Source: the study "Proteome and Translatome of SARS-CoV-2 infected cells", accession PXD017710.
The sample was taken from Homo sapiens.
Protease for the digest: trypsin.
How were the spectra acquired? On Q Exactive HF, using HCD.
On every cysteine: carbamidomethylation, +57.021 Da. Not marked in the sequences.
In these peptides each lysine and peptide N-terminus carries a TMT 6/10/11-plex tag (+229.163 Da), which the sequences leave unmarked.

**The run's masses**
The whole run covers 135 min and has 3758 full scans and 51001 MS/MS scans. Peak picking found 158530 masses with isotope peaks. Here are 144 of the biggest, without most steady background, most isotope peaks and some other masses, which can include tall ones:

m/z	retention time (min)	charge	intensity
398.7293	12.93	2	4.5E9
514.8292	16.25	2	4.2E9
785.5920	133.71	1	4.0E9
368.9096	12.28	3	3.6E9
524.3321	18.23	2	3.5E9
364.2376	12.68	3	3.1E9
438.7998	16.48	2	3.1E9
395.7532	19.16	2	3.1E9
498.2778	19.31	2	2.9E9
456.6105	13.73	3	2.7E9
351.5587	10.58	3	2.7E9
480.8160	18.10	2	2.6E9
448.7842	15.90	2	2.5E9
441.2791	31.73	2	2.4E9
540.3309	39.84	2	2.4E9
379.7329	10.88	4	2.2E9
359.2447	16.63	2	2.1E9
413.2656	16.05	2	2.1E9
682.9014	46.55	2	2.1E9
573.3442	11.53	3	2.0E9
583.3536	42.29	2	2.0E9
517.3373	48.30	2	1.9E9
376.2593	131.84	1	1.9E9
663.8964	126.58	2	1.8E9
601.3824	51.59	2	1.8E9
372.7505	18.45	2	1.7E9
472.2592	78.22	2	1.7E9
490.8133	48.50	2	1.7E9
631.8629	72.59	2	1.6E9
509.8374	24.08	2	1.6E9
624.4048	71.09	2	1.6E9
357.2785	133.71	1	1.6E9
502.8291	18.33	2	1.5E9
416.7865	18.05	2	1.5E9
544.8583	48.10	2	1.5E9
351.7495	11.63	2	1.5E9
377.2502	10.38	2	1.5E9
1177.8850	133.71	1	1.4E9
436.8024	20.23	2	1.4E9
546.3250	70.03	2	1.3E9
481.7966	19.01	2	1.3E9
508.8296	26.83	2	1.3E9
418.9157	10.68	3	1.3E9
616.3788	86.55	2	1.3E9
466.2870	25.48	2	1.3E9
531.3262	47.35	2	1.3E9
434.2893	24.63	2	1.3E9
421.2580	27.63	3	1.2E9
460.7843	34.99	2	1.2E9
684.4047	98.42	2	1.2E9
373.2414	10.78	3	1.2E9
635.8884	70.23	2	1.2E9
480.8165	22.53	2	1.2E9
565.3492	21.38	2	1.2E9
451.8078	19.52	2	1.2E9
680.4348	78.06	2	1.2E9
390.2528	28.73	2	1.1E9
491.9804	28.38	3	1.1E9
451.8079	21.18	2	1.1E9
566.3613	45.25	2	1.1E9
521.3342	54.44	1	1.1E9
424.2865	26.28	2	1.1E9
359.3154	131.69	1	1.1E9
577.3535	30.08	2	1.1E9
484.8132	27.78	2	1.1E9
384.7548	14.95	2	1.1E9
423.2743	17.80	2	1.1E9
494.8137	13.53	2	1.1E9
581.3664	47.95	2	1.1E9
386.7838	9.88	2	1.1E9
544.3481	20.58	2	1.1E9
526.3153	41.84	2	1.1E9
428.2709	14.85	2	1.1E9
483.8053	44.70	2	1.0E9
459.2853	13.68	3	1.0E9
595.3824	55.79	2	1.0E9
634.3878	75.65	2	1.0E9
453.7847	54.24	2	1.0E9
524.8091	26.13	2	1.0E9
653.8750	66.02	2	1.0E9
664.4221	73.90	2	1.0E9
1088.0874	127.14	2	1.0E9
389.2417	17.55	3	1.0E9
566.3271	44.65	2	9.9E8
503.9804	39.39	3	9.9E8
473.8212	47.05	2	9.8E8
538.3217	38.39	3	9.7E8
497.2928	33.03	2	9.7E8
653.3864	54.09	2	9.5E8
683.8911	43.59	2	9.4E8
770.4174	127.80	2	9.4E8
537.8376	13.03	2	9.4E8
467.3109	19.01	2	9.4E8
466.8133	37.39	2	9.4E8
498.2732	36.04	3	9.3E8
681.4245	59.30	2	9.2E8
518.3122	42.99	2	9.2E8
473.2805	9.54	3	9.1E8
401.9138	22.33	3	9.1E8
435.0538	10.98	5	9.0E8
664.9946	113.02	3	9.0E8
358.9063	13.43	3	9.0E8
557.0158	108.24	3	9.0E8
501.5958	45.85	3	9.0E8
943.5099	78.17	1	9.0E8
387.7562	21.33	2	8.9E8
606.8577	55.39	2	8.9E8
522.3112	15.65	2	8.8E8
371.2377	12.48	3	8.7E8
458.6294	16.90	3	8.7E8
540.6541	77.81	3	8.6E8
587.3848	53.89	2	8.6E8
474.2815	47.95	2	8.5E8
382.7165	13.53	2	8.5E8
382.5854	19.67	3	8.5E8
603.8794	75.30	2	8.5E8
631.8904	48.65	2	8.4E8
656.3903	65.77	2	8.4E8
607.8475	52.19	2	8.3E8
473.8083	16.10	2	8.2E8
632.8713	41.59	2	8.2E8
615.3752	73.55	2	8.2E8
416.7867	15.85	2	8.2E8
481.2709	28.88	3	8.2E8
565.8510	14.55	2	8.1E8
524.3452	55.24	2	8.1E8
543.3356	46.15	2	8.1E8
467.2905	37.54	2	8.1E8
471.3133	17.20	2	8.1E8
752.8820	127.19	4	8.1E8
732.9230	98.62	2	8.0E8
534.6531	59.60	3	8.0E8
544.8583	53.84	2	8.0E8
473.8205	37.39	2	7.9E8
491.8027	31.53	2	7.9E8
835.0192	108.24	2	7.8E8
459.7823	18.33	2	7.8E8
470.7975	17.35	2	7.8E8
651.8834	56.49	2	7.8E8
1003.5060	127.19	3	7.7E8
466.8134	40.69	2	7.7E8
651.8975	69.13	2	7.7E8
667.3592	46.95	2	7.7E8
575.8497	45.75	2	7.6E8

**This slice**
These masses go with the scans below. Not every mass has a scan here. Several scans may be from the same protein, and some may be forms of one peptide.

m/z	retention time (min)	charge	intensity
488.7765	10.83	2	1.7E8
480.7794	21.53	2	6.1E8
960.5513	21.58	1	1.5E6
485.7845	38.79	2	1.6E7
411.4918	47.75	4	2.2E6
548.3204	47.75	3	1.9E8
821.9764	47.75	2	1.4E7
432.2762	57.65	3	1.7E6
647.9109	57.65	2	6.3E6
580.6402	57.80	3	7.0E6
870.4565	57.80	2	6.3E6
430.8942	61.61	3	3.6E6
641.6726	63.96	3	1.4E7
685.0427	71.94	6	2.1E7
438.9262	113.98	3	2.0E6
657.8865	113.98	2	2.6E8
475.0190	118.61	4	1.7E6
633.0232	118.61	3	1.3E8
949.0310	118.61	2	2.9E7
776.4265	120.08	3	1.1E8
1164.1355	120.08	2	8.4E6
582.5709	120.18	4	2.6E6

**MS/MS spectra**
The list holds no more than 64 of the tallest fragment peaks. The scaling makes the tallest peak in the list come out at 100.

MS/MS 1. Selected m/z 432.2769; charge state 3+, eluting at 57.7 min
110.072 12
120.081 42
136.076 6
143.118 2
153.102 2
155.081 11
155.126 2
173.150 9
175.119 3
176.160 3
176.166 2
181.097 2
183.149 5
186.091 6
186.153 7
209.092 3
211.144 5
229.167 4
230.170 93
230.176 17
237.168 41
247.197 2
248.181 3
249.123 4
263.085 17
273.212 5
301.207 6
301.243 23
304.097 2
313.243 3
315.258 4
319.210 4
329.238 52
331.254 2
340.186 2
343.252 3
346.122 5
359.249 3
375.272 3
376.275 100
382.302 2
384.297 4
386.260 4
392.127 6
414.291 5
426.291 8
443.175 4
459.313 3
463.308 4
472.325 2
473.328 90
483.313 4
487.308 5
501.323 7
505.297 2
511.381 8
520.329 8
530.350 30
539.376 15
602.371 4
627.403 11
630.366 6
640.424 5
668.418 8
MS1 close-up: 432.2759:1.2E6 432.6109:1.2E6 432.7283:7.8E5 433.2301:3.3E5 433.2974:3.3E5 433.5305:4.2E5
Labelled peaks: {"155.081": "internal-PG", "183.149": "internal-PL-CO", "211.144": "internal-PL", "230.170": "intact tag", "237.168": "y2++", "301.243": "a1", "329.238": "b1", "340.186": "internal-PLE", "359.249": "y1-NH3", "376.275": "y1", "426.291": "b2", "473.328": "y2", "511.381": "a3", "530.350": "y3", "539.376": "b3", "627.403": "y4", "640.424": "a4", "668.418": "b4"}
Putative peptide: VPLEPGPK (0.99)

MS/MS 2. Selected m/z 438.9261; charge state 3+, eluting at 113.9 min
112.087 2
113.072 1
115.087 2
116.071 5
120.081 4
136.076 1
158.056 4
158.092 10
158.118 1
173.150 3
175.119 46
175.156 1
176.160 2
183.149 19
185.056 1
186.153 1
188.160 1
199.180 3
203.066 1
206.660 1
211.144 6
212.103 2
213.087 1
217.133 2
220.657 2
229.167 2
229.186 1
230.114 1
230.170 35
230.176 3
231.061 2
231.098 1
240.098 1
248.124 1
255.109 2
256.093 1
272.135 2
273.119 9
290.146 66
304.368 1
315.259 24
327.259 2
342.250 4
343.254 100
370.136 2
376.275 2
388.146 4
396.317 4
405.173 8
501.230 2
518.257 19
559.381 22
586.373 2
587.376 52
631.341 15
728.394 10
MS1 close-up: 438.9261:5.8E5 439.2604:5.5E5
Labelled peaks: {"112.087": "imm(R-NH3)", "120.081": "imm(F)", "158.092": "y1-NH3", "175.119": "y1", "183.149": "internal-PI-CO", "203.066": "internal-DD-CO", "211.144": "internal-PI", "230.170": "intact tag", "231.061": "internal-DD", "272.135": "y2-H2O", "273.119": "y2-NH3", "290.146": "y2", "315.259": "a1", "343.254": "b1", "388.146": "y3-NH3", "405.173": "y3", "501.230": "y4-NH3", "518.257": "y4", "559.381": "a3", "587.376": "b3", "631.341": "y5", "728.394": "y6"}
Putative peptide: LPFPIIDDR (0.99)

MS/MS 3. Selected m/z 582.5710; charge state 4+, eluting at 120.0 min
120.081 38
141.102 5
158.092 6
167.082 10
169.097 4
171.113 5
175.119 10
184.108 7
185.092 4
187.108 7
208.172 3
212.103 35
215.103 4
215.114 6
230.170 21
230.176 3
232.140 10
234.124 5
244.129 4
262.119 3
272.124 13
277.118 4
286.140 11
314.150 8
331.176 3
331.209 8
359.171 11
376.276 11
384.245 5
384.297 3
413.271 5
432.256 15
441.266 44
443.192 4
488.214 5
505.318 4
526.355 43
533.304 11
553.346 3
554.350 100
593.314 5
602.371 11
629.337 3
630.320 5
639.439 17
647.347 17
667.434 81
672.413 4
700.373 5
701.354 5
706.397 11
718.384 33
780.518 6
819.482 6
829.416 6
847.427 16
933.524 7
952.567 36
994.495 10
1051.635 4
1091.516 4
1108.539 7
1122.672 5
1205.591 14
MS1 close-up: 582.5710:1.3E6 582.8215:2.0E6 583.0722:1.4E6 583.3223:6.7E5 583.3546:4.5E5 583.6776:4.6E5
Labelled peaks: {"120.081": "imm(F)", "141.102": "internal-AP-CO", "158.092": "y1-NH3", "169.097": "internal-AP", "171.113": "internal-GL", "175.119": "y1", "184.108": "internal-PN-CO", "187.108": "internal-DV-CO", "212.103": "internal-PN", "215.103": "internal-DV", "215.114": "y2-NH3", "230.170": "intact tag", "232.140": "y2", "234.124": "internal-NF-CO", "262.119": "internal-NF", "272.124": "internal-GDV", "277.118": "internal-FE", "286.140": "internal-LGD", "331.209": "y3", "359.171": "internal-PNF", "384.245": "b2", "413.271": "a3", "432.256": "y4", "441.266": "b3", "488.214": "internal-PNFE", "526.355": "a4", "533.304": "y5", "554.350": "b4", "629.337": "y6-H2O", "630.320": "y6-NH3", "639.439": "a5", "647.347": "y6", "667.434": "b5", "700.373": "y7-H2O", "701.354": "y7-NH3", "718.384": "y7", "780.518": "b6", "829.416": "y8-H2O", "847.427": "y8", "952.567": "b8", "994.495": "y9", "1051.635": "b9", "1091.516": "y10-NH3", "1108.539": "y10", "1122.672": "b10", "1205.591": "y11"}
Putative peptide: PGGLLLGDVAPNFEANTTVGR (0.99)

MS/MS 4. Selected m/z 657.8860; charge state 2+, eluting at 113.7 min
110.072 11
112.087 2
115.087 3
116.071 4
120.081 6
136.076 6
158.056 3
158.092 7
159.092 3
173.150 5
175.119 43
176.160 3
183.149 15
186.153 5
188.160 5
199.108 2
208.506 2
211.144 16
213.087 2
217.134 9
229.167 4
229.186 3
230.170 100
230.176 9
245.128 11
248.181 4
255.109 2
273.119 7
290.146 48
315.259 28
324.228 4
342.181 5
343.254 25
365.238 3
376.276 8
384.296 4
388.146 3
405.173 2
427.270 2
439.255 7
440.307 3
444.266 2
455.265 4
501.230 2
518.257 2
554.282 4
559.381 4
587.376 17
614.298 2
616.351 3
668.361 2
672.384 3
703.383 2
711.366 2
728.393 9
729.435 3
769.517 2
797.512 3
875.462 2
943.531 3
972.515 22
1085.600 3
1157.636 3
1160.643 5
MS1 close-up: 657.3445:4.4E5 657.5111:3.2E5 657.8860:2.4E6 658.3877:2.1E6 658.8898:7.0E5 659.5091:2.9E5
The same neutral mass as scan 2, at another charge and at about the same time. Shared peaks include that scan's b1, b3, y1, y2, y3, y4 and y6.
Labelled peaks: {"112.087": "imm(R-NH3)", "120.081": "imm(F)", "158.092": "y1-NH3", "175.119": "y1", "183.149": "internal-PI-CO", "211.144": "internal-PI", "217.134": "internal-PF-CO", "230.170": "intact tag", "245.128": "internal-PF", "273.119": "y2-NH3", "290.146": "y2", "315.259": "a1", "324.228": "internal-PII", "342.181": "internal-PFP", "343.254": "b1", "388.146": "y3-NH3", "405.173": "y3", "439.255": "internal-PIID", "440.307": "b2", "455.265": "internal-PFPI", "501.230": "y4-NH3", "518.257": "y4", "554.282": "internal-PIIDD", "559.381": "a3", "587.376": "b3", "711.366": "y6-NH3", "728.393": "y6", "769.517": "a5", "797.512": "b5", "875.462": "y7", "972.515": "y8"}
Putative peptide: LPFPIIDDR (0.99)

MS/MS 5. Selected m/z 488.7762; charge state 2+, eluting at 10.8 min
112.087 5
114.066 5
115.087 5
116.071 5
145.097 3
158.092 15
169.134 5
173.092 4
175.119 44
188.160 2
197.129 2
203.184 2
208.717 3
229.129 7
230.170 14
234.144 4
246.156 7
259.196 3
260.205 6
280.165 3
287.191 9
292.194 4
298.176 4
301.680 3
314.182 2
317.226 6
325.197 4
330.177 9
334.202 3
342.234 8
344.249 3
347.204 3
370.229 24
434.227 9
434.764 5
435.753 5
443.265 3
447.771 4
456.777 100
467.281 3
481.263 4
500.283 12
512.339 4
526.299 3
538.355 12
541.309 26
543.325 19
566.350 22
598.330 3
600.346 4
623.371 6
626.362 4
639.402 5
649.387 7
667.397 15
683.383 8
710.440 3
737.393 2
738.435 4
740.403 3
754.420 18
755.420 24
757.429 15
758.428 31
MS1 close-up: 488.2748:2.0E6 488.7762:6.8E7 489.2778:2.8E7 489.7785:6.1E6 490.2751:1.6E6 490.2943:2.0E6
Labelled peaks: {"112.087": "imm(R-NH3)", "158.092": "y1-NH3", "175.119": "y1", "229.129": "y2-NH3", "230.170": "intact tag", "246.156": "y2", "259.196": "a1", "280.165": "internal-PVT-H2O", "287.191": "b1", "298.176": "internal-PVT", "330.177": "y3-NH3", "347.204": "y3", "370.229": "b2-CH4SO", "434.227": "b2", "456.777": "p-CH4SO++", "467.281": "b3-CH4SO", "526.299": "y5-NH3", "543.325": "y5", "566.350": "b4-CH4SO", "626.362": "y6-CH4SO", "667.397": "b5-CH4SO", "738.435": "b6-CH4SO"}
Putative peptide: GM[Oxidation]PVTAR (0.98)

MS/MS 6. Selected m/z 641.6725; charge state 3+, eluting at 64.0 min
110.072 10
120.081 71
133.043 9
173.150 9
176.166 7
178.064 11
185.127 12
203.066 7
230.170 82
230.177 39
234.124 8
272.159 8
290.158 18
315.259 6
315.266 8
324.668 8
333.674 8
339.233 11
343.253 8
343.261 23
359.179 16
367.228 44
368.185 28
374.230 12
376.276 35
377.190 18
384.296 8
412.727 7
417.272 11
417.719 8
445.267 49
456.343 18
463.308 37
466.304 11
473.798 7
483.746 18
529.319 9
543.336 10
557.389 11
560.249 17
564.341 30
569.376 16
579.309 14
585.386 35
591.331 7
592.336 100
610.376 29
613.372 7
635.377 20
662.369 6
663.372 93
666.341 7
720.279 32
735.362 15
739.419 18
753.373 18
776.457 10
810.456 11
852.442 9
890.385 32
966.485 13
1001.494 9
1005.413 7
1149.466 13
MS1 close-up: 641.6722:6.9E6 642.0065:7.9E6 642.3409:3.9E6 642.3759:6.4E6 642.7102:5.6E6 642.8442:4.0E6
Labelled peaks: {"110.072": "imm(H)", "120.081": "imm(F)", "230.170": "intact tag", "290.158": "b3++", "324.668": "b4-H2O++", "333.674": "b4++", "339.233": "a1", "367.228": "b1", "368.185": "b5-H2O++", "376.276": "y1", "377.190": "b5++", "417.719": "b6-H2O++", "463.308": "y2", "483.746": "b7++", "579.309": "b3", "610.376": "y3", "666.341": "b4", "735.362": "b5-H2O", "739.419": "y4", "753.373": "b5", "810.456": "y5", "852.442": "b6", "966.485": "b7"}
Putative peptide: HPDSSVNFAEFSK (0.99)

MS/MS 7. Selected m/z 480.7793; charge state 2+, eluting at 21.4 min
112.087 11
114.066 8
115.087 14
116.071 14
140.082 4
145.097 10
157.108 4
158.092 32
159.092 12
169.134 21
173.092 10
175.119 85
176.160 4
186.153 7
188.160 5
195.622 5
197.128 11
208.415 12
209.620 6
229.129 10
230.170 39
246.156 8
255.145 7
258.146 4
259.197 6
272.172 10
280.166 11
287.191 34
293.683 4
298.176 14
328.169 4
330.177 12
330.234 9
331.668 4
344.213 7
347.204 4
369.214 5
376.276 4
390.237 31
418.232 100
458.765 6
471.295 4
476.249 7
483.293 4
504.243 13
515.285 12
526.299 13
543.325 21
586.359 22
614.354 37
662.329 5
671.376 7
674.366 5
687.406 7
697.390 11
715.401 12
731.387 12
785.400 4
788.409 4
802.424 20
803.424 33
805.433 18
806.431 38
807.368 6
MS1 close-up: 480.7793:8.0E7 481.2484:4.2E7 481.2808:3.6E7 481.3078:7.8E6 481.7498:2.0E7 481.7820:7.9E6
Relative to scan 5, this peptide measures about 15.99 Da lighter. Shared peaks include that scan's b1, y1, y2, y3 and y5. Moved by the same mass: that scan's b2 to 418.232.
Labelled peaks: {"112.087": "imm(R-NH3)", "145.097": "internal-TA-CO", "157.108": "y1-H2O", "158.092": "y1-NH3", "169.134": "internal-PV-CO", "173.092": "internal-TA", "175.119": "y1", "197.128": "internal-PV", "229.129": "y2-NH3", "230.170": "intact tag", "246.156": "y2", "259.197": "a1", "280.166": "internal-PVT-H2O", "287.191": "b1", "298.176": "internal-PVT", "328.169": "internal-MPV", "330.177": "y3-NH3", "347.204": "y3", "369.214": "internal-PVTA", "390.237": "a2", "418.232": "b2", "515.285": "b3", "526.299": "y5-NH3", "543.325": "y5", "586.359": "a4", "614.354": "b4", "674.366": "y6", "687.406": "a5", "697.390": "b5-H2O", "715.401": "b5"}
Putative peptide: GMPVTAR (0.99)

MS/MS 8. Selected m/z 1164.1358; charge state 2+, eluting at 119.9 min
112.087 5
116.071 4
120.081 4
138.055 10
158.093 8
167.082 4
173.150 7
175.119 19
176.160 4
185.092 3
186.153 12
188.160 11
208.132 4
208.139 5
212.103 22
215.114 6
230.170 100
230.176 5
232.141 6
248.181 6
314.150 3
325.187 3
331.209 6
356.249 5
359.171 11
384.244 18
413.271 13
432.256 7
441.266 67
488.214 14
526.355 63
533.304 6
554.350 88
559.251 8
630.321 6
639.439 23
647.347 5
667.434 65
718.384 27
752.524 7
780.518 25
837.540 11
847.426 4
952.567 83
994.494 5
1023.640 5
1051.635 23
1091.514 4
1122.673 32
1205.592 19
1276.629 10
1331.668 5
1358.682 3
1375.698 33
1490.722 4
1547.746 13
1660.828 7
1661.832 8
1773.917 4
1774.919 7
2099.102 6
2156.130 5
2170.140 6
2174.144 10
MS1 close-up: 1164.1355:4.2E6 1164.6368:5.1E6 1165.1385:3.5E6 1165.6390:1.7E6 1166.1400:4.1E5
The same neutral mass as scan 3, at another charge and at about the same time. The peaks in common include that scan's y3, y4, y5, y6, y7, y8, y9 and y11.
Labelled peaks: {"112.087": "imm(R-NH3)", "120.081": "imm(F)", "158.093": "y1-NH3", "175.119": "y1", "212.103": "internal-PN", "215.114": "y2-NH3", "230.170": "intact tag", "232.141": "y2", "331.209": "y3", "356.249": "a2", "359.171": "internal-PNF", "384.244": "b2", "413.271": "a3", "432.256": "y4", "441.266": "b3", "488.214": "internal-PNFE", "526.355": "a4", "533.304": "y5", "554.350": "b4", "559.251": "internal-PNFEA", "630.321": "y6-NH3", "639.439": "a5", "647.347": "y6", "667.434": "b5", "718.384": "y7", "752.524": "a6", "780.518": "b6", "837.540": "b7", "847.426": "y8", "952.567": "b8", "994.494": "y9", "1023.640": "a9", "1051.635": "b9", "1091.514": "y10-NH3", "1122.673": "b10", "1205.592": "y11", "1276.629": "y12", "1358.682": "y13-NH3", "1375.698": "y13", "1490.722": "y14", "1547.746": "y15", "1660.828": "y16", "1661.832": "y16 isotope", "1773.917": "y17", "1774.919": "y17 isotope"}
Putative peptide: PGGLLLGDVAPNFEANTTVGR (0.99)

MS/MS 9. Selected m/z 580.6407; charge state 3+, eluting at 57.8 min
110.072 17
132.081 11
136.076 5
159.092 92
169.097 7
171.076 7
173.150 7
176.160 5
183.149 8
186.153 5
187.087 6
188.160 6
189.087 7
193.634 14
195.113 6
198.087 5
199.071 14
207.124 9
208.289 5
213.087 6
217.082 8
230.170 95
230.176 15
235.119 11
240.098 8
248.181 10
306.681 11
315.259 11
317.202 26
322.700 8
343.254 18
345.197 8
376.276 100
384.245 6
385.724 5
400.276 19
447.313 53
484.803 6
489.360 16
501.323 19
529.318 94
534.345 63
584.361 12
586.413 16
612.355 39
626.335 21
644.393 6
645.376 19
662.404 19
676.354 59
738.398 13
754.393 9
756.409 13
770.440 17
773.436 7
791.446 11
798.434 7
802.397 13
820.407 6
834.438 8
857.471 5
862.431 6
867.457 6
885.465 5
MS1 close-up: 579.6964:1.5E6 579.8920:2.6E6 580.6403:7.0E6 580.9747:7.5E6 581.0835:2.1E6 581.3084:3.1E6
Labelled peaks: {"159.092": "imm(W)", "189.087": "internal-SE-CO", "199.071": "internal-SE-H2O", "217.082": "internal-SE", "230.170": "intact tag", "315.259": "a1", "322.700": "y4-H2O++", "343.254": "b1", "376.276": "y1", "400.276": "b2", "447.313": "y2", "501.323": "a3", "529.318": "b3", "534.345": "y3", "612.355": "b4-CH4SO", "644.393": "y4-H2O", "645.376": "y4-NH3", "662.404": "y4", "676.354": "b4", "773.436": "y5-H2O", "791.446": "y5", "798.434": "b5-CH4SO", "834.438": "a5", "862.431": "b5", "885.465": "b6-CH4SO"}
Putative peptide: LGEM[Oxidation]WSEQSAK (0.99)

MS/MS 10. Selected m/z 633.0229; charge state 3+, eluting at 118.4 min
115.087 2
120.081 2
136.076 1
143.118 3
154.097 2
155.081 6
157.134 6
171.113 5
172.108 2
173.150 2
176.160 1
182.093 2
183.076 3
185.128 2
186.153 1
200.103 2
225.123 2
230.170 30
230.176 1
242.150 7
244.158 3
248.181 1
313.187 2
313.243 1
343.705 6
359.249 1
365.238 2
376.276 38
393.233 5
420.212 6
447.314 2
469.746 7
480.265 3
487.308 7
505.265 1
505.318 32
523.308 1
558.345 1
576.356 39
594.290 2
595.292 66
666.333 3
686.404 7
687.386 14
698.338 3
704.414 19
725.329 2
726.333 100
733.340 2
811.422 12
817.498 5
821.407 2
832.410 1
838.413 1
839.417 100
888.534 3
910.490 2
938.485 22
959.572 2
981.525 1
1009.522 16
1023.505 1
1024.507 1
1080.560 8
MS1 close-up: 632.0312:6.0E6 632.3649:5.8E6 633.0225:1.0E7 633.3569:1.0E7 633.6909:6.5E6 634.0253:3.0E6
Labelled peaks: {"136.076": "imm(Y)", "143.118": "internal-VA-CO", "157.134": "internal-AI-CO", "171.113": "internal-VA", "172.108": "internal-QA-CO", "185.128": "internal-AI", "200.103": "internal-QA", "230.170": "intact tag", "242.150": "internal-IQ", "244.158": "y2-H2O++", "313.187": "internal-AIQ", "343.705": "y4-H2O++", "359.249": "y1-NH3", "365.238": "a1", "376.276": "y1", "393.233": "b1", "480.265": "b2", "487.308": "y2-H2O", "505.318": "y2", "558.345": "y3-H2O", "576.356": "y3", "595.292": "b3", "686.404": "y4-H2O", "687.386": "y4-NH3", "698.338": "a4", "704.414": "y4", "726.333": "b4", "811.422": "a5", "817.498": "y5", "821.407": "b5-H2O", "839.417": "b5", "888.534": "y6", "910.490": "a6", "938.485": "b6", "959.572": "y7", "981.525": "a7", "1009.522": "b7", "1080.560": "b8"}
Putative peptide: YSDMIVAAIQAEK (0.99)

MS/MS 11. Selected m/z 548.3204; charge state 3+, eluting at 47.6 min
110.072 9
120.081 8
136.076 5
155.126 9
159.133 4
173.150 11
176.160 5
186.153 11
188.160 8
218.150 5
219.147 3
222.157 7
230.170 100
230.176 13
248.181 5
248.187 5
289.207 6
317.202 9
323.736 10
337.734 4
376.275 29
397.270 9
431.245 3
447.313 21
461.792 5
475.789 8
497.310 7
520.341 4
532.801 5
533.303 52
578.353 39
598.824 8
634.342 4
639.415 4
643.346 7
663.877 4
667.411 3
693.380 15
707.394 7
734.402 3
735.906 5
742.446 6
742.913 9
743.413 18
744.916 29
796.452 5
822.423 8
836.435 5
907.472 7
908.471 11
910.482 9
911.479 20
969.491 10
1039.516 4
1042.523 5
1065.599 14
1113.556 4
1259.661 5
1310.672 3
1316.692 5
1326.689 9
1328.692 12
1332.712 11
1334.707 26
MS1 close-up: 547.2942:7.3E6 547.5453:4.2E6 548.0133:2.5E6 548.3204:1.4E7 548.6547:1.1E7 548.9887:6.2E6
Labelled peaks: {"120.081": "imm(F)", "230.170": "intact tag", "289.207": "a1", "317.202": "b1", "337.734": "b2++", "376.275": "y1", "447.313": "y2", "475.789": "b4++", "533.303": "b5++", "578.353": "y3", "598.824": "b6++", "634.342": "b7++", "663.877": "y7++", "693.380": "y4", "822.423": "y5", "969.491": "y6", "1065.599": "b5"}
Putative peptide: SKFEDMAK (0.98)

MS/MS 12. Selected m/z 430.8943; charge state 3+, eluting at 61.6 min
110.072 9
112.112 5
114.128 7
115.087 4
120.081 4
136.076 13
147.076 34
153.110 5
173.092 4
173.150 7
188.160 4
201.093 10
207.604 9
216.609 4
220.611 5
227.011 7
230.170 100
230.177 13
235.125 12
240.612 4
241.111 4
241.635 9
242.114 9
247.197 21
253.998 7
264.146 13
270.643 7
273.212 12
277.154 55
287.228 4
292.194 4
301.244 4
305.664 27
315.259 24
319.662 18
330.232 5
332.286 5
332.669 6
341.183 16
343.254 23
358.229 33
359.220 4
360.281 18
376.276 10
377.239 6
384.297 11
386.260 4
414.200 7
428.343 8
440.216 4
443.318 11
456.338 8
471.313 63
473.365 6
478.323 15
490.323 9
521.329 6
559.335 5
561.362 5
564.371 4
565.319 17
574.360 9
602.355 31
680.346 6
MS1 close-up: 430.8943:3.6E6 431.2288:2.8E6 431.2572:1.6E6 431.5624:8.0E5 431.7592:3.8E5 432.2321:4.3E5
Labelled peaks: nothing assigned
Putative peptide: no confident match

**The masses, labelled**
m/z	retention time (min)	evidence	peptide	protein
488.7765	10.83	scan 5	GM[Oxidation]PVTAR	PRDX6
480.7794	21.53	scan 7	GMPVTAR	PRDX6
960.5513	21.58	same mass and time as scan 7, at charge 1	GMPVTAR	PRDX6
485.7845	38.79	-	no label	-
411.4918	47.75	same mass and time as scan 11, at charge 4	SKFEDMAK	HMGB2
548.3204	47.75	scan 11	SKFEDMAK	HMGB2
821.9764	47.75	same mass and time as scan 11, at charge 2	SKFEDMAK	HMGB2
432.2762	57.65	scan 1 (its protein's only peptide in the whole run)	VPLEPGPK	VASN (rests on one peptide)
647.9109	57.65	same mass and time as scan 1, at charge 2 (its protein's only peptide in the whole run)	VPLEPGPK	VASN (rests on one peptide)
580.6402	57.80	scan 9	LGEM[Oxidation]WSEQSAK	HMGB2
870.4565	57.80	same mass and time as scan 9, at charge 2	LGEM[Oxidation]WSEQSAK	HMGB2
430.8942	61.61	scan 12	no label	-
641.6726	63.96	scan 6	HPDSSVNFAEFSK	HMGB2
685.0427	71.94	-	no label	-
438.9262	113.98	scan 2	LPFPIIDDR	PRDX6
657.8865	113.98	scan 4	LPFPIIDDR	PRDX6
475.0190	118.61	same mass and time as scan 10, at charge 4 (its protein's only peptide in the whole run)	YSDMIVAAIQAEK	H1-0 (rests on one peptide)
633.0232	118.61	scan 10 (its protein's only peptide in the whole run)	YSDMIVAAIQAEK	H1-0 (rests on one peptide)
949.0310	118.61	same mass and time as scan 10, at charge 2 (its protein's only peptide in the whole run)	YSDMIVAAIQAEK	H1-0 (rests on one peptide)
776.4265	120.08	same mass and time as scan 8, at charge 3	PGGLLLGDVAPNFEANTTVGR	PRDX6
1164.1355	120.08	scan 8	PGGLLLGDVAPNFEANTTVGR	PRDX6
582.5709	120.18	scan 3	PGGLLLGDVAPNFEANTTVGR	PRDX6

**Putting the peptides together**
- Scans 2, 3, 4, 5, 7 and 8: 3 peptides of Peroxiredoxin-6 (PRDX6, P30041). These scans cover residues 2-22, 98-106 and 126-132 of its 224 residues.
- Scans 6, 9 and 11: 3 peptides of High mobility group protein B2 (HMGB2, P26583). These scans cover residues 31-43, 58-65 and 129-139 of its 209 residues.